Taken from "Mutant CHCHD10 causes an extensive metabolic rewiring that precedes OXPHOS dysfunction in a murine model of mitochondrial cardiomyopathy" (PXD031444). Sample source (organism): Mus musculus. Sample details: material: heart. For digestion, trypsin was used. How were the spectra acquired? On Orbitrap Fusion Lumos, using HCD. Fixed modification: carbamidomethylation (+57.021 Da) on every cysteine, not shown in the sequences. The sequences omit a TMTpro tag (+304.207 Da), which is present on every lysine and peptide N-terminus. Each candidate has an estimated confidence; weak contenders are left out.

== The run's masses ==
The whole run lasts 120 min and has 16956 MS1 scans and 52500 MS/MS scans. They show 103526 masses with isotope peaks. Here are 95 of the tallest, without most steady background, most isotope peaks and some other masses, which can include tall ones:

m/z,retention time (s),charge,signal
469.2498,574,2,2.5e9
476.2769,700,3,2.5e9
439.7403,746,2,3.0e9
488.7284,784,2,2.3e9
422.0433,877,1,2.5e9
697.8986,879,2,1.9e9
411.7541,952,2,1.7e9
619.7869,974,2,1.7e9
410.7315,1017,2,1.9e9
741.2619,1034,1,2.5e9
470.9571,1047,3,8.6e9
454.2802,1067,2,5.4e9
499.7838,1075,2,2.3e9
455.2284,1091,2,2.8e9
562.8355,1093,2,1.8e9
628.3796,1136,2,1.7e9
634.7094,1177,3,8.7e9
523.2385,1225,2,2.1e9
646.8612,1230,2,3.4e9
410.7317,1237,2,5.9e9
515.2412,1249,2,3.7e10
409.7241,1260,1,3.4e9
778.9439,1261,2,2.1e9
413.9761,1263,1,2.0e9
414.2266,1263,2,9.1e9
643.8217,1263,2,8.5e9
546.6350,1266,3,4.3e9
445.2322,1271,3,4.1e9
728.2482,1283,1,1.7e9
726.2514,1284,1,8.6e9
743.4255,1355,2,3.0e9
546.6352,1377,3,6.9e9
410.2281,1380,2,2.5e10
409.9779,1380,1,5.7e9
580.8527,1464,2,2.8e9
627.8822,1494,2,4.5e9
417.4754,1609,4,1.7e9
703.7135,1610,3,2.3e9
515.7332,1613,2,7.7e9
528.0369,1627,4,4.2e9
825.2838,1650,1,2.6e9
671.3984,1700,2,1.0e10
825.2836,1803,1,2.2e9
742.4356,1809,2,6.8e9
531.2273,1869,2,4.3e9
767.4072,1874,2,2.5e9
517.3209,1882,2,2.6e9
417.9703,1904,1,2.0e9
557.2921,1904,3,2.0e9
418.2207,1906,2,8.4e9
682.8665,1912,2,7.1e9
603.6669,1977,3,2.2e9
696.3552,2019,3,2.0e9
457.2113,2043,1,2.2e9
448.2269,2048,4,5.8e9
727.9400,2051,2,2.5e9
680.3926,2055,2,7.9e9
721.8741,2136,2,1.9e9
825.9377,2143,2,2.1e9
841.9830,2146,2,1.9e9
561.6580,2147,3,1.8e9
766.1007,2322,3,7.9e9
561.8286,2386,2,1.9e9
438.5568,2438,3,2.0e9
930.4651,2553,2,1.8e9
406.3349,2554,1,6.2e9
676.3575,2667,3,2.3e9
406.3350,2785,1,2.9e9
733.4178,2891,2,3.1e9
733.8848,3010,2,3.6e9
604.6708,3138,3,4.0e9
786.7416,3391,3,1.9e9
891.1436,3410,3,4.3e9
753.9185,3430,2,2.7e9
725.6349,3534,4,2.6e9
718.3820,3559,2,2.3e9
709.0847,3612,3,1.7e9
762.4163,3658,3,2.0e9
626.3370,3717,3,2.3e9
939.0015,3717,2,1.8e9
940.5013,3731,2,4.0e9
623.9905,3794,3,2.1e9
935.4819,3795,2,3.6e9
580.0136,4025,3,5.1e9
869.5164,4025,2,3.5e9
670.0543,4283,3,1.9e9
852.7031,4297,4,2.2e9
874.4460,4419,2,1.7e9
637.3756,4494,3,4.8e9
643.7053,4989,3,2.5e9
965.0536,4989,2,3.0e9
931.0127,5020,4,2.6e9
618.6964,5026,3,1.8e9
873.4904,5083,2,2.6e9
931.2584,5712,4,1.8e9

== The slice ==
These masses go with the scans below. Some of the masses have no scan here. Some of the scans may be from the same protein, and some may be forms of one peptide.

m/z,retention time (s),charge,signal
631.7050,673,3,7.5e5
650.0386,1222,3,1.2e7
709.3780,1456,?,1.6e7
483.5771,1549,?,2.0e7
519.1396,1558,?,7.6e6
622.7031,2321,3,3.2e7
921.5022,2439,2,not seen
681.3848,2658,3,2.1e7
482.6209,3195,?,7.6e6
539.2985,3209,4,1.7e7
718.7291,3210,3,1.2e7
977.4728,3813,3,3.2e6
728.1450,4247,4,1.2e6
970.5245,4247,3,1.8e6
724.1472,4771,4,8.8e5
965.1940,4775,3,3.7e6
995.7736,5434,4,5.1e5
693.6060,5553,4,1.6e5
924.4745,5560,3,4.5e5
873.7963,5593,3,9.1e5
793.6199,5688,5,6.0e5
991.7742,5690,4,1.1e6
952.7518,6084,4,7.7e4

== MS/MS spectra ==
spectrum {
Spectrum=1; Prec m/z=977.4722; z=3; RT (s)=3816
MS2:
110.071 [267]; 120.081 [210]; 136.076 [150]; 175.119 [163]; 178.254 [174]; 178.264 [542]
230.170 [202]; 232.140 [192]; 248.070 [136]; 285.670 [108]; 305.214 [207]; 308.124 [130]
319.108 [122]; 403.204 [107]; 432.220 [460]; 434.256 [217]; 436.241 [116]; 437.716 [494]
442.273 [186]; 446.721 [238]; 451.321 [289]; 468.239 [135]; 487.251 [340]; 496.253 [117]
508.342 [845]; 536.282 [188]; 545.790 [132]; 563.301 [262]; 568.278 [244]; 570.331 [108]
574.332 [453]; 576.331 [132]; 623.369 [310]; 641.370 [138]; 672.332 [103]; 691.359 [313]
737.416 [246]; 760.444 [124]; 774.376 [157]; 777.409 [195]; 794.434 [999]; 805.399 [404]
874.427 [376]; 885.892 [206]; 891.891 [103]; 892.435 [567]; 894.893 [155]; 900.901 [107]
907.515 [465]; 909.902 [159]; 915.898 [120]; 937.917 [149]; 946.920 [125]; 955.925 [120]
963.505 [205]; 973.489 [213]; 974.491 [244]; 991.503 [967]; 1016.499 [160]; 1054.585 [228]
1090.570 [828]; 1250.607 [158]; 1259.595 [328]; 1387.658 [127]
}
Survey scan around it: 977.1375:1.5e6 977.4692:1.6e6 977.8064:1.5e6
Peptide candidates:
1. HQAFM[Oxidation]AELASHQGWLENIDAEGR 90%
Identified fragments:
110.071,imm H
120.081,imm F
175.119,y1
232.140,y2
285.670,b2²⁺
305.214,intact tag
432.220,y4
442.273,b1
468.239,b5²⁺
568.278,b7²⁺
570.331,b2
641.370,b3
774.376,y7
1016.499,y9
1259.595,y11
1387.658,y12
Probably co-isolated: EEQNSVVCSCASGYFLGNDGK (3+, m/z 977.14): y1 451.321, y2 508.342, b2 563.301, y3 623.369, b3 691.359, y4 737.416, y5 794.434, b4 805.399, b5 892.435, y6 907.515, b6 991.503, y7 1054.585, b7 1090.570, b8 1250.607

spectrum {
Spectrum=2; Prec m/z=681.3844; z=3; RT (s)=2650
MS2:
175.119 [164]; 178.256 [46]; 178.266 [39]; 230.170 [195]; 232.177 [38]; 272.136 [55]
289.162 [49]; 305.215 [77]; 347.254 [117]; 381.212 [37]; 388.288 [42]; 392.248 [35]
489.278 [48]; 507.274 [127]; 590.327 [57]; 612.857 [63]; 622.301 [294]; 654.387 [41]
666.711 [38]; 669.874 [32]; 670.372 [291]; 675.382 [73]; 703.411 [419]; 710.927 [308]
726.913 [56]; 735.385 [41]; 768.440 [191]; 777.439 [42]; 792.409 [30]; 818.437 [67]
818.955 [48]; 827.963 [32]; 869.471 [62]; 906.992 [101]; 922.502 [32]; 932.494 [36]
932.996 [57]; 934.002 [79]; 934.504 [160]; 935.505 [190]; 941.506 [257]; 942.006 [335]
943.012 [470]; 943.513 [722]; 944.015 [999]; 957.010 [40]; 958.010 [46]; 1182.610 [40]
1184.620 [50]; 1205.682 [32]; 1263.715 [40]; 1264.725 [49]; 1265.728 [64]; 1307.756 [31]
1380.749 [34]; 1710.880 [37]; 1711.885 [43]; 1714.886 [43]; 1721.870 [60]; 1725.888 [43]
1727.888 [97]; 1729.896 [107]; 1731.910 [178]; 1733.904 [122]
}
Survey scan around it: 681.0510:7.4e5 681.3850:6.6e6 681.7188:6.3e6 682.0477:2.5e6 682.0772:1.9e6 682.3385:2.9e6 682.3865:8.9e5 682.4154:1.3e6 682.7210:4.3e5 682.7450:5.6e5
Peptide candidates:
1. SDDLGKDLTTVNR 99%
Identified fragments:
175.119,y1
272.136,y2-NH3
289.162,y2
305.215,intact tag
392.248,b1
489.278,y4
507.274,b2
590.327,y5
612.857,b6²⁺
622.301,b3
654.387,y9²⁺
670.372,b7²⁺
675.382,precursor-H2O³⁺
703.411,y6
710.927,y10²⁺
726.913,b8²⁺
735.385,b4
768.440,y11²⁺
777.439,b9²⁺
792.409,b5
818.437,y7
818.955,b10-H2O²⁺
827.963,b10²⁺
1307.756,y9

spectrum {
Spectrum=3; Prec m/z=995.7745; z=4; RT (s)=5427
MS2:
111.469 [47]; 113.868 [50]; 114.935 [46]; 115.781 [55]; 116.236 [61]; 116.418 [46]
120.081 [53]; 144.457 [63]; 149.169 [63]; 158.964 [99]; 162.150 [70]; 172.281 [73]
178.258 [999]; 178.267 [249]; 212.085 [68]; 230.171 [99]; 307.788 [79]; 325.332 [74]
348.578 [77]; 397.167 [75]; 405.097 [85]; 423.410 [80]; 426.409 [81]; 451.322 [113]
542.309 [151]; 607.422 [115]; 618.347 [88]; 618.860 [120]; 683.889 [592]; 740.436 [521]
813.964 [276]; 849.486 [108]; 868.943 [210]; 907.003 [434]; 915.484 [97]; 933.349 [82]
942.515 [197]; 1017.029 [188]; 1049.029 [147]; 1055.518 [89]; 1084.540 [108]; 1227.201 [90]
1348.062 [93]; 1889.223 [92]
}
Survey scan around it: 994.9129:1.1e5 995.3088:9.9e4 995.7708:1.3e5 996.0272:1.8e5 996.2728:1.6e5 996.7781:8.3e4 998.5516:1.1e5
Peptide candidates:
1. KEELEELFADAPSLGAEAGDTDM[Oxidation]SIEKR 90%
Identified fragments:
120.081,imm F
542.309,y6²⁺
607.422,y2
683.889,b6²⁺
740.436,b7²⁺
813.964,b8²⁺
849.486,b9²⁺
907.003,b10²⁺
942.515,b11²⁺
1017.029,y17-CH4SO²⁺
1049.029,y17²⁺
1084.540,y18²⁺

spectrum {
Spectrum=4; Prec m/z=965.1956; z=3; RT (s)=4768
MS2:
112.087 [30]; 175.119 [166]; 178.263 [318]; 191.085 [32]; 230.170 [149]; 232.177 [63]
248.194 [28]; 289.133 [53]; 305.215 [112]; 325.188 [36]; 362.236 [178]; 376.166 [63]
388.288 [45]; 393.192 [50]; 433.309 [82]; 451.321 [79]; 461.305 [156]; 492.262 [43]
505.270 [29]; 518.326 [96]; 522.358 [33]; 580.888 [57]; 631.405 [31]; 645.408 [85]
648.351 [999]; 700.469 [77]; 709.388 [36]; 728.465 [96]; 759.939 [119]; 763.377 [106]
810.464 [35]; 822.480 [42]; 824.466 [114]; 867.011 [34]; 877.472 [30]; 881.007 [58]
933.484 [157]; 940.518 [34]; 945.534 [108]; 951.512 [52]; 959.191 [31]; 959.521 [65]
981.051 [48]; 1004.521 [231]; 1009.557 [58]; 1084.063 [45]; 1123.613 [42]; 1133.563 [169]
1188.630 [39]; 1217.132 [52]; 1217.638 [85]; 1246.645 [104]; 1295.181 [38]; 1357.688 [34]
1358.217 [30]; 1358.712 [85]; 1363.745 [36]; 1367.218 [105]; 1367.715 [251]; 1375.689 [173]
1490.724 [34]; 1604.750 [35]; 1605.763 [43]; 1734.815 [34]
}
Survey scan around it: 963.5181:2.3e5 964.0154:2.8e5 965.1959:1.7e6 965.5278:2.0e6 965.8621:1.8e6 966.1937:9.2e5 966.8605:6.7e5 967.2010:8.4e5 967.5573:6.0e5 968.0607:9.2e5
Peptide candidates:
1. GVGPIKENDEIEAGIDGVVSMR 99%
Identified fragments:
112.087,imm R-NH3
175.119,y1
289.133,y2-NH3
305.215,intact tag
362.236,b1
376.166,y3-NH3
393.192,y3
433.309,a2
461.305,b2
492.262,y4
518.326,b3
580.888,b6²⁺
645.408,b7²⁺
648.351,y6
700.469,a5
728.465,b5
759.939,b9²⁺
763.377,y7
824.466,b10²⁺
881.007,b11²⁺
933.484,y9
945.534,b12²⁺
959.191,precursor-H2O³⁺
959.521,precursor-NH3³⁺
981.051,b13²⁺
1004.521,y10
1009.557,b14²⁺
1123.613,b16²⁺
1133.563,y11
1188.630,y19²⁺
1217.132,y20²⁺
1217.638,y20²⁺ iso1
1246.645,y12
1357.688,y13-H2O
1375.689,y13
1490.724,y14
1604.750,y15
1605.763,y15 iso1

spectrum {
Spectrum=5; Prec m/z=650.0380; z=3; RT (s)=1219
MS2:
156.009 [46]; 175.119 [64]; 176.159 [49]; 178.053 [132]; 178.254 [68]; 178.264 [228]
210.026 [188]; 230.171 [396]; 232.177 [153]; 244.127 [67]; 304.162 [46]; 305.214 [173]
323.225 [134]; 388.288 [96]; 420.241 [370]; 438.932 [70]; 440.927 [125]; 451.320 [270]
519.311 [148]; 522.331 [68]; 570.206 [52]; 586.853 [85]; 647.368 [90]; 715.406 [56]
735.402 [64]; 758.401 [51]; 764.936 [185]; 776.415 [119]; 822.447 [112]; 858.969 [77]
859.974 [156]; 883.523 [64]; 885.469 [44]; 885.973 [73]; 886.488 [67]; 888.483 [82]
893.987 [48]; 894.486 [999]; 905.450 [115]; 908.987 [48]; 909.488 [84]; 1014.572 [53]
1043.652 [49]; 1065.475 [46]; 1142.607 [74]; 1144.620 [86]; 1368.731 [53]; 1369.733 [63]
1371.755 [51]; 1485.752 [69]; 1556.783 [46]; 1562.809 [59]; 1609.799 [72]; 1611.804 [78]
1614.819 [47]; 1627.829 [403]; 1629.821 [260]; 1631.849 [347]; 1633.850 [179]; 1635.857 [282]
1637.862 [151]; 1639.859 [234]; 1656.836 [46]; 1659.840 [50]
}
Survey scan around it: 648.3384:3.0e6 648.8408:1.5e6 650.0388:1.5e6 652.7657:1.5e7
Peptide candidates:
1. DVQEECKK 99%
Identified fragments:
305.214,intact tag
420.241,b1
451.320,y1
519.311,b2
522.331,y3²⁺
586.853,y4²⁺
647.368,b3
715.406,y6²⁺
758.401,b4-H2O
764.936,y7²⁺
776.415,b4
905.450,b5
1043.652,y3
1065.475,b6

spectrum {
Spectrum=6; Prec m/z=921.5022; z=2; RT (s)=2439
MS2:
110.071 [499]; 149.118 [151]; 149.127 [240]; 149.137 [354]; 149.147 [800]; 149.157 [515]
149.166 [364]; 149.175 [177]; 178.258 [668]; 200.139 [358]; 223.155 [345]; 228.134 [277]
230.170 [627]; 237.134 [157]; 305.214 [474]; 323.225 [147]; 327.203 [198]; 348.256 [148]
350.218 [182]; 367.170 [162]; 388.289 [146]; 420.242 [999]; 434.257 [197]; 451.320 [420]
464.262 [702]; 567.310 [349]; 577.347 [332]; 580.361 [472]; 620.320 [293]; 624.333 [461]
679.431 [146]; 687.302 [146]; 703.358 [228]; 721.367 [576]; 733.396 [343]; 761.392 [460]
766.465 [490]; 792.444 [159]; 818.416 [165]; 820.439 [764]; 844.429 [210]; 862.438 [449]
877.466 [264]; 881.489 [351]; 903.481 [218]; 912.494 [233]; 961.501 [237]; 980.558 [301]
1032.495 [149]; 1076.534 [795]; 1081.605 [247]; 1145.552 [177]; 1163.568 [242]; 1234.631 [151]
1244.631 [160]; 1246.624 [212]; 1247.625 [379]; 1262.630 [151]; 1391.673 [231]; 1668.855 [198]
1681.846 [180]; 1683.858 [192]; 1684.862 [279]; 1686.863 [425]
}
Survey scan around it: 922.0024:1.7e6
Peptide candidates:
1. DFGHTVDSVEK 99%
Identified fragments:
110.071,imm H
305.214,intact tag
420.242,b1
451.320,y1
567.310,b2
580.361,y2
624.333,b3
679.431,y3
733.396,a4
761.392,b4
766.465,y4
844.429,b5-H2O
862.438,b5
881.489,y5
912.494,precursor-H2O²⁺
961.501,b6
980.558,y6
1076.534,b7
1081.605,y7
1145.552,b8-H2O
1163.568,b8
1244.631,b9-H2O
1262.630,b9
1391.673,b10

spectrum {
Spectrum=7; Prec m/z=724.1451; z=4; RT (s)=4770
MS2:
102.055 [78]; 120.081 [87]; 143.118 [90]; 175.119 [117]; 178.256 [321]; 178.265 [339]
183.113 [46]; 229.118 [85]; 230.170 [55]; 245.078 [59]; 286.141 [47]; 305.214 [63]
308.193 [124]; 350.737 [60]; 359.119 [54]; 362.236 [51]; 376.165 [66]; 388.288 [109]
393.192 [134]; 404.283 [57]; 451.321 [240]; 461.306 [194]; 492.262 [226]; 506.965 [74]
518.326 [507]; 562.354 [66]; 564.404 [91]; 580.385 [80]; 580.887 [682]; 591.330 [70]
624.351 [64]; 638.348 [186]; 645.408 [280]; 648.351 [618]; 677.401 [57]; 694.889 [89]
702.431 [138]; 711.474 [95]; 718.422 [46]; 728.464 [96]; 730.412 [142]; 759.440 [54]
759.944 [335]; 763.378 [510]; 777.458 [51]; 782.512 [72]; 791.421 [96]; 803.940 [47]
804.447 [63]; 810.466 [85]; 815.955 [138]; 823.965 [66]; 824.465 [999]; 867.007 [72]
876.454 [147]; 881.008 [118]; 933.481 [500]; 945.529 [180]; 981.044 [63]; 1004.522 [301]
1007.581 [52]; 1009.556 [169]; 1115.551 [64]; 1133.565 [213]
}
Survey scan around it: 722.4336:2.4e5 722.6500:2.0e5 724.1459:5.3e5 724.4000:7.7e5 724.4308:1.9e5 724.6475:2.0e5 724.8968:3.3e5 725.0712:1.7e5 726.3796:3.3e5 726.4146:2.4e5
The same neutral mass as scan 4, in a different charge state and at about the same time. Recurring here: that scan's y1, y3, y4, y6, y7, y9, y10 and y11.
Peptide candidates:
1. GVGPIKENDEIEAGIDGVVSMR 99%
Identified fragments:
102.055,imm E
175.119,y1
229.118,int. ID
245.078,int. DE
286.141,int. GID
305.214,intact tag
359.119,int. END
362.236,b1
376.165,y3-NH3
393.192,y3
461.306,b2
492.262,y4
518.326,b3
562.354,int. KE
580.887,b6²⁺
591.330,y5
645.408,b7²⁺
648.351,y6
702.431,b8²⁺
728.464,b5
759.944,b9²⁺
763.378,y7
791.421,int. KEND
815.955,b10-NH3²⁺
824.465,b10²⁺
876.454,y8
881.008,b11²⁺
933.481,y9
945.529,b12²⁺
981.044,b13²⁺
1004.522,y10
1009.556,b14²⁺
1115.551,y11-H2O
1133.565,y11

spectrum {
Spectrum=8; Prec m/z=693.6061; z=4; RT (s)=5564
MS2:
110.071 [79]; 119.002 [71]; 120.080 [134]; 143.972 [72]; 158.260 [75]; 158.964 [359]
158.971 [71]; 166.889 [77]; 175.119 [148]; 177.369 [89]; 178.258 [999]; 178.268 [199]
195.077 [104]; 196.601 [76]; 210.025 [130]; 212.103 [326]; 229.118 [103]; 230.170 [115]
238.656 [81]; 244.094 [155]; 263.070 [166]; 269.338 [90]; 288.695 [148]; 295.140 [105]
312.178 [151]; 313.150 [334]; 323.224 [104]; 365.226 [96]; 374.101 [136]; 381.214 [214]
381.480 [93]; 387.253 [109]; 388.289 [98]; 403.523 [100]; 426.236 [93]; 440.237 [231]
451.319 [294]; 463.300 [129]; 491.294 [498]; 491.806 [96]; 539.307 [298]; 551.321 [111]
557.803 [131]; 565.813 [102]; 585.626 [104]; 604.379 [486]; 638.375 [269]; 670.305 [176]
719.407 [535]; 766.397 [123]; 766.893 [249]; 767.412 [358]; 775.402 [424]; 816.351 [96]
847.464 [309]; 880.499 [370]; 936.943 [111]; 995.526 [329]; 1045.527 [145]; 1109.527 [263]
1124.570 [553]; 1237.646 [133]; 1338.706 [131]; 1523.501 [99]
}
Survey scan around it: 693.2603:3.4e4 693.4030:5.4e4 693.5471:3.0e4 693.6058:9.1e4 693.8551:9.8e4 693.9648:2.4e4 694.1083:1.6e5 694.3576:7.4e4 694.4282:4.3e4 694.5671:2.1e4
Peptide candidates:
1. WLDQM[Oxidation]DIPNTLEDLEVVQHR 99%
Identified fragments:
110.071,imm H
175.119,y1
212.103,int. PN
229.118,int. LD
244.094,int. DQ
263.070,int. M[Oxidation]D
295.140,int. PNT-H2O
312.178,y2
313.150,int. PNT
426.236,int. IPNT
440.237,y3
463.300,a1
491.294,b1
539.307,y4
604.379,b2
638.375,y5
670.305,int. PNTLED
719.407,b3
766.397,y13-H2O²⁺
766.893,y13-NH3²⁺
767.412,y6
775.402,y13²⁺
847.464,b4
880.499,y7
995.526,y8
1045.527,b6-CH4SO
1109.527,b6
1124.570,y9
1237.646,y10
1338.706,y11

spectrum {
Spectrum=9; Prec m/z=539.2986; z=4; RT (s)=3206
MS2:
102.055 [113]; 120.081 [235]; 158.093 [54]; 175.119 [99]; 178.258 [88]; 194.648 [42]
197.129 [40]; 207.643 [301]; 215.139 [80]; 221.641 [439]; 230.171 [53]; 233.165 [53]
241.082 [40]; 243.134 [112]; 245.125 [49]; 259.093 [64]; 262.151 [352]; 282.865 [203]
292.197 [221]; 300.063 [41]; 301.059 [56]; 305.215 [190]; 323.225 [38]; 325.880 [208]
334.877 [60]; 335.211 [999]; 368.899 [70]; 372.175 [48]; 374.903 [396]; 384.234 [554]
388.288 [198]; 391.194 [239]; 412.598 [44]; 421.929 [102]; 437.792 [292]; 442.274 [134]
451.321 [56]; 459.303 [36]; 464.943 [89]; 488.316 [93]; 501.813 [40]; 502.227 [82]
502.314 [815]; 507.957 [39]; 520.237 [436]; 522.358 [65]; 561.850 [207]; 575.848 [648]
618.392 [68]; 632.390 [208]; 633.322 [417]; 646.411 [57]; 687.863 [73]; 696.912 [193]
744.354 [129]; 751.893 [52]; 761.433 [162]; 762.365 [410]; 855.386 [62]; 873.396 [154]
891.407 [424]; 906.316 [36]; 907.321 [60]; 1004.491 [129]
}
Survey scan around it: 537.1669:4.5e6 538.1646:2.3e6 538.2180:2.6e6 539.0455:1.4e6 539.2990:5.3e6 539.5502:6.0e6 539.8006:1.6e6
Peptide candidates:
1. HKEFLEELEESR 99%
Identified fragments:
102.055,imm E
120.081,imm F
158.093,y1-NH3
175.119,y1
215.139,int. LE-CO
221.641,b1²⁺
241.082,int. EE-H2O
243.134,int. LE
245.125,y2-NH3
259.093,int. EE
262.151,y2
292.197,b2³⁺
305.215,intact tag
335.211,b3³⁺
372.175,int. LEE
384.234,b4³⁺
391.194,y3
421.929,b5³⁺
437.792,b2²⁺
442.274,b1
464.943,b6³⁺
502.227,y4-H2O
502.314,b3²⁺
507.957,b7³⁺
520.237,y4
575.848,b4²⁺
632.390,b5²⁺
633.322,y5
696.912,b6²⁺
744.354,y6-H2O
761.433,b7²⁺
762.365,y6
873.396,y7-H2O
891.407,y7
1004.491,y8

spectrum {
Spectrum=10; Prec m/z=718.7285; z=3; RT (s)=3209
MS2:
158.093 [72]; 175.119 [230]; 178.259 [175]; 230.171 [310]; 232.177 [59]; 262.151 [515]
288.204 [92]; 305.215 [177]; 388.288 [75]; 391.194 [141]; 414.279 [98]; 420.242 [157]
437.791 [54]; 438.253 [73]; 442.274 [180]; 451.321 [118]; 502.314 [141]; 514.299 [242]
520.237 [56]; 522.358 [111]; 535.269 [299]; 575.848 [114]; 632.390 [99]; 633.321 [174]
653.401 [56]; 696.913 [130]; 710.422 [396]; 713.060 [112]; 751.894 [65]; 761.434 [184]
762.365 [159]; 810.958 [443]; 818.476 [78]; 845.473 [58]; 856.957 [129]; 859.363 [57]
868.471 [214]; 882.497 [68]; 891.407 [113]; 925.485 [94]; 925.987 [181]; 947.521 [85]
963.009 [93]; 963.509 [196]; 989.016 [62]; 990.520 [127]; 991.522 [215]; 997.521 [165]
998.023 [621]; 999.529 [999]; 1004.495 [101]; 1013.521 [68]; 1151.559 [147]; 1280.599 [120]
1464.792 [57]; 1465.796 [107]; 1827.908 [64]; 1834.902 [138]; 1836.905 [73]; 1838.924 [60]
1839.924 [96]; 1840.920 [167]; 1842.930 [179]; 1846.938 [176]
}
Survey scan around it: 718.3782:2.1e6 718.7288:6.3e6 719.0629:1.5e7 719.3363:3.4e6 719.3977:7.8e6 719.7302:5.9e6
The same neutral mass as scan 9, in a different charge state and at about the same time. The peaks in common include scan 9's y1, y2, y3, y4, y5, y6, y7 and y8.
Peptide candidates:
1. HKEFLEELEESR 99%
Identified fragments:
158.093,y1-NH3
175.119,y1
262.151,y2
305.215,intact tag
391.194,y3
414.279,a1
437.791,b2²⁺
442.274,b1
502.314,b3²⁺
520.237,y4
575.848,b4²⁺
632.390,b5²⁺
633.321,y5
696.913,b6²⁺
713.060,precursor-NH3³⁺
761.434,b7²⁺
762.365,y6
856.957,y11²⁺
882.497,b9²⁺
891.407,y7
1004.495,y8
1151.559,y9
1280.599,y10

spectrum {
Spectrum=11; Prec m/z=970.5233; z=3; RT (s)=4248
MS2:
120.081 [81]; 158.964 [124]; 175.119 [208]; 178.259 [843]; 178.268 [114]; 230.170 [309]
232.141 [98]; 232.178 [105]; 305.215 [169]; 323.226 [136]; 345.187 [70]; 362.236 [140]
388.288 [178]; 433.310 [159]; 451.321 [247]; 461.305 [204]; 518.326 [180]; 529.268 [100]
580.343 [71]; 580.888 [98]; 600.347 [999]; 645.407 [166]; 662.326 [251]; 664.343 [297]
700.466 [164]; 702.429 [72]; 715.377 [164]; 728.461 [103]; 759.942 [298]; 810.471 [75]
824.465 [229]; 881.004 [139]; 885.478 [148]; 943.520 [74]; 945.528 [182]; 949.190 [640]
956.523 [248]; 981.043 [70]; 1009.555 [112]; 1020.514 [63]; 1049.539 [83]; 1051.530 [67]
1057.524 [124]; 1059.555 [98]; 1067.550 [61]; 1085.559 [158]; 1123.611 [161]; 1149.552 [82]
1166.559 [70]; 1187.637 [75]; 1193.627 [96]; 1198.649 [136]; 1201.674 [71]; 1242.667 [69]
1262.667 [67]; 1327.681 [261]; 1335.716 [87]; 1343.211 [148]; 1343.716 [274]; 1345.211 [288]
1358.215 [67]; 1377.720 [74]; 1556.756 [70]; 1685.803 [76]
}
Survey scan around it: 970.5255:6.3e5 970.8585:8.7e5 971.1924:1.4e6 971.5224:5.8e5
Against scan 4, the neutral mass is about 15.98 Da heavier. Shared peaks include scan 4's b9²⁺, b10²⁺, b11²⁺, b12²⁺, b13²⁺, b14²⁺, b16²⁺ and y1. Moved by the same mass: scan 4's y6 to 664.343, y10 to 1020.514, y11 to 1149.552.
Peptide candidates:
1. GVGPIKENDEIEAGIDGVVSM[Oxidation]R 99%
Identified fragments:
175.119,y1
305.215,intact tag
345.187,y3-CH4SO
362.236,b1
433.310,a2
461.305,b2
518.326,b3
580.888,b6²⁺
600.347,y6-CH4SO
645.407,b7²⁺
664.343,y6
700.466,a5
702.429,b8²⁺
715.377,y7-CH4SO
728.461,b5
759.942,b9²⁺
824.465,b10²⁺
881.004,b11²⁺
885.478,y9-CH4SO
945.528,b12²⁺
949.190,precursor-CH4SO³⁺
981.043,b13²⁺
1009.555,b14²⁺
1020.514,y10
1085.559,y11-CH4SO
1123.611,b16²⁺
1149.552,y11
1198.649,y12-CH4SO
1242.667,b19-NH3²⁺
1327.681,y13-CH4SO
1556.756,y15-CH4SO
1685.803,y16-CH4SO

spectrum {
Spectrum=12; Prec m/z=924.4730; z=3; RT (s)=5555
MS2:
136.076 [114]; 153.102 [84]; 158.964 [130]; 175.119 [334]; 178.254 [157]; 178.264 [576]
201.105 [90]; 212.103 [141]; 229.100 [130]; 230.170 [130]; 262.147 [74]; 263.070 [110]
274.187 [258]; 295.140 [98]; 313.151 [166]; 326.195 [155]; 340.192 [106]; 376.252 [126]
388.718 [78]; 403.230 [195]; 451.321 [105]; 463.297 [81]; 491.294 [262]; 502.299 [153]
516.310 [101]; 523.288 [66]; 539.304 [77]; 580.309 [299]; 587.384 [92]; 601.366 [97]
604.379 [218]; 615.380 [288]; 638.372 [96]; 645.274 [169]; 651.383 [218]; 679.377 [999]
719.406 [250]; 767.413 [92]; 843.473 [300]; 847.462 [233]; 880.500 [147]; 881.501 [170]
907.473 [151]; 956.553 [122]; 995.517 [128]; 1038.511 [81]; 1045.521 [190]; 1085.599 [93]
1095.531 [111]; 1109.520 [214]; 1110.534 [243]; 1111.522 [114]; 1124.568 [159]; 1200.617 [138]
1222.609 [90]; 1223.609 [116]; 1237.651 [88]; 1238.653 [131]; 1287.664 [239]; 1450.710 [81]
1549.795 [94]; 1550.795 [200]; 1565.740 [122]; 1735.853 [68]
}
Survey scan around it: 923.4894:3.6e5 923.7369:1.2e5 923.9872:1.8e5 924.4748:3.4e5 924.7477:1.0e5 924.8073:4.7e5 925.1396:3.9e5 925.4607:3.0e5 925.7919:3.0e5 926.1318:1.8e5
Same neutral mass as scan 8, at another charge and at about the same time. Recurring here: scan 8's y1, y4, y5, y6, y7, y8, y9 and y10.
Peptide candidates:
1. WLDQM[Oxidation]DIPNTLEDLEVVQHR 99%
Identified fragments:
175.119,y1
295.140,int. PNT-H2O
313.151,int. PNT
463.297,a1
491.294,b1
539.304,y4
604.379,b2
638.372,y5
719.406,b3
767.413,y6
847.462,b4
880.500,y7
995.517,y8
1045.521,b6-CH4SO
1109.520,b6
1124.568,y9
1222.609,b7
1223.609,b7 iso1
1237.651,y10
1238.653,y10 iso1
1549.795,y13
Probably co-isolated: AM[Oxidation]GVPMMGLDYSDEINQVVEVR (3+, m/z 925.12): y2 274.187, y3 403.230, y4 502.299, b2 523.288, b3 580.309, y5 601.366, b4 679.377, y7 843.473, b6 907.473, y8 956.553, b7 1038.511, y9 1085.599, b8 1095.531, y10 1200.617, y12 1450.710, y13 1565.740, y15 1735.853

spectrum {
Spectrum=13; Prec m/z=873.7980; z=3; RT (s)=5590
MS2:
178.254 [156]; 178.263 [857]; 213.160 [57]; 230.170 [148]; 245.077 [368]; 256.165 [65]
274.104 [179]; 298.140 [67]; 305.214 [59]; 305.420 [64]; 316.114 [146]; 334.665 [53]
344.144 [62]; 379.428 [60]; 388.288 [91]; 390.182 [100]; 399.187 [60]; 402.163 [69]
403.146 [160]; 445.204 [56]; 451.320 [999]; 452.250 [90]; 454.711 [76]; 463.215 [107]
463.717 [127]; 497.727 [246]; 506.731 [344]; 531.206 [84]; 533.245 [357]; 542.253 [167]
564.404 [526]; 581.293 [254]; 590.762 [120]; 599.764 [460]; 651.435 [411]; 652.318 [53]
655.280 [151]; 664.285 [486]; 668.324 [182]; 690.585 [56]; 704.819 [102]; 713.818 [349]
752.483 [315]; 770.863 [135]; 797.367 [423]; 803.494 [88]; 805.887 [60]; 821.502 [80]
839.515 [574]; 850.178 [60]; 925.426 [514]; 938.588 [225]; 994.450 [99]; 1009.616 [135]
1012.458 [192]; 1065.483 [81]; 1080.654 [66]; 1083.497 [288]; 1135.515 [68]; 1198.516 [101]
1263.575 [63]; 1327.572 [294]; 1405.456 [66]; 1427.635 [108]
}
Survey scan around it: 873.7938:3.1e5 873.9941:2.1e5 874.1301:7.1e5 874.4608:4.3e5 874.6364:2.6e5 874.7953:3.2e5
Peptide candidates:
1. M[Oxidation]ESEQSADEVLAAVSTSLK 99%
Identified fragments:
213.160,int. VL
245.077,int. DE
256.165,int. LAA
274.104,int. SAD
305.214,intact tag
316.114,int. ADE
344.144,int. DEV
402.163,int. QSAD
403.146,int. SADE
451.320,y1
452.250,b1
564.404,y2
581.293,b2
651.435,y3
668.324,b3
752.483,y4
797.367,b4
821.502,y5-H2O
839.515,y5
925.426,b5
938.588,y6
994.450,b6-H2O
1009.616,y7
1012.458,b6
1065.483,b7-H2O
1080.654,y8
1083.497,b7
1198.516,b8
1327.572,b9

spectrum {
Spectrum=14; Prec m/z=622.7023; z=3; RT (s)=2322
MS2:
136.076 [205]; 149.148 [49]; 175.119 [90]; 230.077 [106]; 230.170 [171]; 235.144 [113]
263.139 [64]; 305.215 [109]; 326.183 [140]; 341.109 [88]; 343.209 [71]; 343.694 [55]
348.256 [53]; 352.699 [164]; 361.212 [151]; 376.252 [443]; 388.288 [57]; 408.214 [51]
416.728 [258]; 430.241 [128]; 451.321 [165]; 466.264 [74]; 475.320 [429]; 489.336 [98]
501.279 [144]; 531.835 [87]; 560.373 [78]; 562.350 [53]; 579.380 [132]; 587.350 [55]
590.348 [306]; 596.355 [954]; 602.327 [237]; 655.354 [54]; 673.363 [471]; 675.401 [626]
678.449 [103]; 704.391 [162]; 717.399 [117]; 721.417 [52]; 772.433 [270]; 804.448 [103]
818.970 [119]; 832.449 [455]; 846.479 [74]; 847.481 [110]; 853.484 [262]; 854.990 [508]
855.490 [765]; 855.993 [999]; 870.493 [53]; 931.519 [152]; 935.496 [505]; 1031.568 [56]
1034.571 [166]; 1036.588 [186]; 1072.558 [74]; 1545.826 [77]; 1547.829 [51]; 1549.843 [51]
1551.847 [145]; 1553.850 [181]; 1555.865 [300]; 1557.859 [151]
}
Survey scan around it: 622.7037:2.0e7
Peptide candidates:
1. ALADEREVVQK 99%
Identified fragments:
305.215,intact tag
348.256,a1
376.252,b1
451.321,y1
489.336,b2
531.835,y6²⁺
560.373,b3
562.350,y2-NH3
579.380,y2
587.350,y7-H2O²⁺
596.355,y7²⁺
675.401,b4
678.449,y3
804.448,b5
1072.558,b7-NH3
Probably co-isolated: AVDNQVYVATASPAR (3+, m/z 622.67): y1 175.119, y3 343.209, y4 430.241, b2 475.320, y5 501.279, b3 590.348, y6 602.327, y7 673.363, b4 704.391, y8 772.433, b5 832.449, b6 931.519, y9 935.496, y10 1034.571

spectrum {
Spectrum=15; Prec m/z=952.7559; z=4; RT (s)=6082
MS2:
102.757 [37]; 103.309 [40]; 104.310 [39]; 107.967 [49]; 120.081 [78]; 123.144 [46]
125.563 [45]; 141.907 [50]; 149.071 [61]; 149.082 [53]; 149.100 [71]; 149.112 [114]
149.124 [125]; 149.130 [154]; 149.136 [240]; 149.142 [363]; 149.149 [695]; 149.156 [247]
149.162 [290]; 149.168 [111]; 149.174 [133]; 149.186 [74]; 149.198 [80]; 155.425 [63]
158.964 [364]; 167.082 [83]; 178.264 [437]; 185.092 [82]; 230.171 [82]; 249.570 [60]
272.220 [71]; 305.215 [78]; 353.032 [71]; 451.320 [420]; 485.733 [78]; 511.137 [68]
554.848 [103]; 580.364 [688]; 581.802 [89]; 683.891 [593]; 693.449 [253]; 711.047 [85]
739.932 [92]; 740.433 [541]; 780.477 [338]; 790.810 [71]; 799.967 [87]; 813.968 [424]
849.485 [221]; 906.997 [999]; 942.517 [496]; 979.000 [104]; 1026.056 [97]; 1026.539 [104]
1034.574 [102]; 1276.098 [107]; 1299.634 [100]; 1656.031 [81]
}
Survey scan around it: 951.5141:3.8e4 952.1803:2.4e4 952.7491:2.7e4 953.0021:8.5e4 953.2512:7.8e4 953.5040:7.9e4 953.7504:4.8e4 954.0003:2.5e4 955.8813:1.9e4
Relative to scan 3, this peptide measures about 172.07 Da lighter. Shared peaks include that scan's b6²⁺, b7²⁺, b8²⁺, b9²⁺, b10²⁺ and b11²⁺.
Peptide candidates:
1. KEELEELFADAPSLGAEAGDTDMSIEK 90%
Identified fragments:
120.081,imm F
167.082,int. PS-H2O
185.092,int. PS
305.215,intact tag
451.320,y1
554.848,b4²⁺
580.364,y2
683.891,b6²⁺
693.449,y3
740.433,b7²⁺
780.477,y4
813.968,b8²⁺
849.485,b9²⁺
906.997,b10²⁺
942.517,b11²⁺
1026.056,b13-NH3²⁺
1026.539,y6
1299.634,y9

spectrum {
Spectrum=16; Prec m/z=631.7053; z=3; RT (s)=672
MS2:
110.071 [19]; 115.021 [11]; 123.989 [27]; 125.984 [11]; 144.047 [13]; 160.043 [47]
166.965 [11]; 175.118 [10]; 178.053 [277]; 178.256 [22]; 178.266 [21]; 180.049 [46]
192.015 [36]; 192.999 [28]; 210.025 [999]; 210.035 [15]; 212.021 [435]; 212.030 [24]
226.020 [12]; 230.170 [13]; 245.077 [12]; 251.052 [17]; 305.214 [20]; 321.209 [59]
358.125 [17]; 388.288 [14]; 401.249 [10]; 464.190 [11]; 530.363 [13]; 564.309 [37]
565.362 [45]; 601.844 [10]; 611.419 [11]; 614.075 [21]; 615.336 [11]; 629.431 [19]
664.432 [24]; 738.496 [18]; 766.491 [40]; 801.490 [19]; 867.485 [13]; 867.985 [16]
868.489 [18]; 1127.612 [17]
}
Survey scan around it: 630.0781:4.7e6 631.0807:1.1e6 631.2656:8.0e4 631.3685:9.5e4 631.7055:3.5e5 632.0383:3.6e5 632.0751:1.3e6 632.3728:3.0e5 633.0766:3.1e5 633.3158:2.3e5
Peptide candidates: no peptide assigned

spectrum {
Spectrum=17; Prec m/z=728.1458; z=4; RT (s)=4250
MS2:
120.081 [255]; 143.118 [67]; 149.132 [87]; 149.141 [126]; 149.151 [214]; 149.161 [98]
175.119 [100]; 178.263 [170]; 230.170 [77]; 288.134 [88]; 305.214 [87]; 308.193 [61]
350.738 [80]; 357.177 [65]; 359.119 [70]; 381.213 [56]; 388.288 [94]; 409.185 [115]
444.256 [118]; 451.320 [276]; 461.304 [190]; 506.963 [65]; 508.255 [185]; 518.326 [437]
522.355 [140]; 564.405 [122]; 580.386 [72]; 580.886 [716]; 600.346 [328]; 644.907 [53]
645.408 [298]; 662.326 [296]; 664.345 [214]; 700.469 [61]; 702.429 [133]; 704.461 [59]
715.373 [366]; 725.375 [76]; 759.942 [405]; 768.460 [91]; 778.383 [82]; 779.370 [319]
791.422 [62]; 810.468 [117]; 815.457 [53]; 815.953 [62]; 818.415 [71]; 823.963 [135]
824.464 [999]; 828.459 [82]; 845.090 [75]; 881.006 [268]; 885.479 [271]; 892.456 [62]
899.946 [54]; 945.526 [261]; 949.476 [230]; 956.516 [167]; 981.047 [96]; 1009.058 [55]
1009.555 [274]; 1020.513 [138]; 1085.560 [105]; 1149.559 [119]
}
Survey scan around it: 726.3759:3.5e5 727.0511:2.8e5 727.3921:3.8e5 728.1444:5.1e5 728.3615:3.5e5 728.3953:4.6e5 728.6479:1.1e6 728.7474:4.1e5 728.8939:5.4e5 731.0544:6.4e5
Same neutral mass as scan 11, in a different charge state and at about the same time. Shared peaks include scan 11's b11²⁺, b12²⁺, b13²⁺, b14²⁺, y1, y6, y10 and y11.
Peptide candidates:
1. GVGPIKENDEIEAGIDGVVSM[Oxidation]R 99%
Identified fragments:
175.119,y1
305.214,intact tag
357.177,int. AGID
359.119,int. END
409.185,y3
444.256,y4-CH4SO
461.304,b2
508.255,y4
518.326,b3
580.886,b6²⁺
600.346,y6-CH4SO
645.408,b7²⁺
664.345,y6
700.469,int. GPIK
702.429,b8²⁺
715.373,y7-CH4SO
759.942,b9²⁺
779.370,y7
791.422,int. KEND
815.457,b10-H2O²⁺
815.953,b10-NH3²⁺
824.464,b10²⁺
828.459,y8-CH4SO
881.006,b11²⁺
885.479,y9-CH4SO
892.456,y8
945.526,b12²⁺
949.476,y9
956.516,y10-CH4SO
981.047,b13²⁺
1009.555,b14²⁺
1020.513,y10
1085.560,y11-CH4SO
1149.559,y11

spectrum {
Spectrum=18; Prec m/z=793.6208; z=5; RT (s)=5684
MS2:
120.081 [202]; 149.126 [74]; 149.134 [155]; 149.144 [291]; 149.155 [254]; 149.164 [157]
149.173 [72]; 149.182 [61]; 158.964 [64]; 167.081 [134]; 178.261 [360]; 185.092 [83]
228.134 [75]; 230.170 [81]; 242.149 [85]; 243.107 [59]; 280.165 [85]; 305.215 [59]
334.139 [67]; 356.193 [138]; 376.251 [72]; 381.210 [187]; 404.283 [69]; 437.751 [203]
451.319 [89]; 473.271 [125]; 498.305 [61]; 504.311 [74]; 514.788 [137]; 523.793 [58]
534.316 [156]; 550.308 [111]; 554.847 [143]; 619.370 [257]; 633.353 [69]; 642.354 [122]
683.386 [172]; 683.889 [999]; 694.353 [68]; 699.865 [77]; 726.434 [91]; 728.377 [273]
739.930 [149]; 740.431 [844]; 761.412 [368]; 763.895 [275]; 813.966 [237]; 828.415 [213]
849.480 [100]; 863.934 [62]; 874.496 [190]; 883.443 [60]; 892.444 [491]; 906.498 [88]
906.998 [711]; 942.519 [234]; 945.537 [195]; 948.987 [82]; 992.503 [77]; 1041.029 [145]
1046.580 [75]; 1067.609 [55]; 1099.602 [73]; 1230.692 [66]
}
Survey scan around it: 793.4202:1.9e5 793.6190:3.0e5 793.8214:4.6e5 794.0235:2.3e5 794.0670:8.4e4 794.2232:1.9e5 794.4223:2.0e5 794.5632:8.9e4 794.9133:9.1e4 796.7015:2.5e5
Compared with scan 3, the neutral mass is about 16.00 Da lighter. The peaks in common include that scan's b6²⁺, b7²⁺, b8²⁺, b9²⁺, b10²⁺ and b11²⁺. Moved by the same mass, divided by the ion's charge: scan 3's y6²⁺ to 534.316, y17²⁺ to 1041.029.
Peptide candidates:
1. KEELEELFADAPSLGAEAGDTDMSIEKR 99%
Identified fragments:
120.081,imm F
167.081,int. PS-H2O
185.092,int. PS
242.149,int. LGA
305.215,intact tag
334.139,int. FAD
498.305,b3²⁺
534.316,y6²⁺
554.847,b4²⁺
619.370,b5²⁺
642.354,y8²⁺
683.889,b6²⁺
694.353,y17³⁺
699.865,y9²⁺
728.377,y10²⁺
740.431,b7²⁺
763.895,y11²⁺
813.966,b8²⁺
828.415,y12²⁺
849.480,b9²⁺
863.934,y13²⁺
883.443,y14-H2O²⁺
892.444,y14²⁺
906.998,b10²⁺
942.519,b11²⁺
948.987,y15²⁺
992.503,y16²⁺
1041.029,y17²⁺

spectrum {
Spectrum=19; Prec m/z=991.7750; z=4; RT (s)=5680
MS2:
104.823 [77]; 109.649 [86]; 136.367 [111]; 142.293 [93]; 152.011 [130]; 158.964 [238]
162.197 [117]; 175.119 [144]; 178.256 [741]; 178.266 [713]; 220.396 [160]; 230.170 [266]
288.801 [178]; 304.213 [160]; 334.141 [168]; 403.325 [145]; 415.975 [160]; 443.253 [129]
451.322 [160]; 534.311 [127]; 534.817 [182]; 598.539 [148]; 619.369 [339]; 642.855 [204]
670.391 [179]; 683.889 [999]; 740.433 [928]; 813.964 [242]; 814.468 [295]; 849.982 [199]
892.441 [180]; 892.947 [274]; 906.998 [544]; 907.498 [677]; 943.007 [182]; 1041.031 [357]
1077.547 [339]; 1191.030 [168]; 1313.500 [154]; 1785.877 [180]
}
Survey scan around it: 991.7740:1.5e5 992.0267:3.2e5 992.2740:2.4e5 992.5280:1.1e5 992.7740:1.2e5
The same neutral mass as scan 18, at another charge and at about the same time. Recurring here: that scan's b5²⁺, b6²⁺, b7²⁺, b8²⁺, b10²⁺, y6²⁺, y14²⁺ and y17²⁺.
Peptide candidates:
1. KEELEELFADAPSLGAEAGDTDMSIEKR 90%
Identified fragments:
175.119,y1
304.213,y2²⁺
334.141,int. FAD
534.311,y6²⁺
619.369,b5²⁺
683.889,b6²⁺
740.433,b7²⁺
813.964,b8²⁺
814.468,b8²⁺ iso1
892.441,y14²⁺
892.947,y14²⁺ iso1
906.998,b10²⁺
907.498,b10²⁺ iso1
1041.031,y17²⁺

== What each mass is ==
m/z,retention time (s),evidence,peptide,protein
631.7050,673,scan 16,unassigned,-
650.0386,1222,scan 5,DVQEECKK,Fahd1
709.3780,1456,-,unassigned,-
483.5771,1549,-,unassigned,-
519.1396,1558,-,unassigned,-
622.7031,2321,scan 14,ALADEREVVQK,Sptb
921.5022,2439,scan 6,DFGHTVDSVEK,Sptb
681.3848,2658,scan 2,SDDLGKDLTTVNR,Sptb
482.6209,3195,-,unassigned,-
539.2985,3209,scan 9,HKEFLEELEESR,Sptb
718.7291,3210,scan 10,HKEFLEELEESR,Sptb
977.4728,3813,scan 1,HQAFM[Oxidation]AELASHQGWLENIDAEGR,Sptb
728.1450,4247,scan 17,GVGPIKENDEIEAGIDGVVSM[Oxidation]R,Fahd1
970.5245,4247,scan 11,GVGPIKENDEIEAGIDGVVSM[Oxidation]R,Fahd1
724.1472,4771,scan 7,GVGPIKENDEIEAGIDGVVSMR,Fahd1
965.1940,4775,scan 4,GVGPIKENDEIEAGIDGVVSMR,Fahd1
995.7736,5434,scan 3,KEELEELFADAPSLGAEAGDTDM[Oxidation]SIEKR,Sptb
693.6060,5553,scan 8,WLDQM[Oxidation]DIPNTLEDLEVVQHR,Sptb
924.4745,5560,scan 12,WLDQM[Oxidation]DIPNTLEDLEVVQHR,Sptb
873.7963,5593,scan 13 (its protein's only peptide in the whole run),M[Oxidation]ESEQSADEVLAAVSTSLK,Entpd1 (rests on one peptide)
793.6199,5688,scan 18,KEELEELFADAPSLGAEAGDTDMSIEKR,Sptb
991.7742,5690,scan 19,KEELEELFADAPSLGAEAGDTDMSIEKR,Sptb
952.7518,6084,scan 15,KEELEELFADAPSLGAEAGDTDMSIEK,Sptb

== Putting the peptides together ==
- Scans 1, 2, 3, 6, 8, 9, 10, 12, 14, 15, 18 and 19: 8 peptides of Spectrin beta chain, erythrocytic (Sptb, P15508). These scans cover residues 47-57, 777-788, 862-881, 1307-1329, 1396-1408, 1424-1451 and 2027-2037 of its 2128 residues.
- Scans 4, 5, 7, 11 and 17: 2 peptides of Oxaloacetate tautomerase FAHD1, mitochondrial (Fahd1, Q8R0F8). These scans cover residues 104-111 and 192-213 of its 221 residues.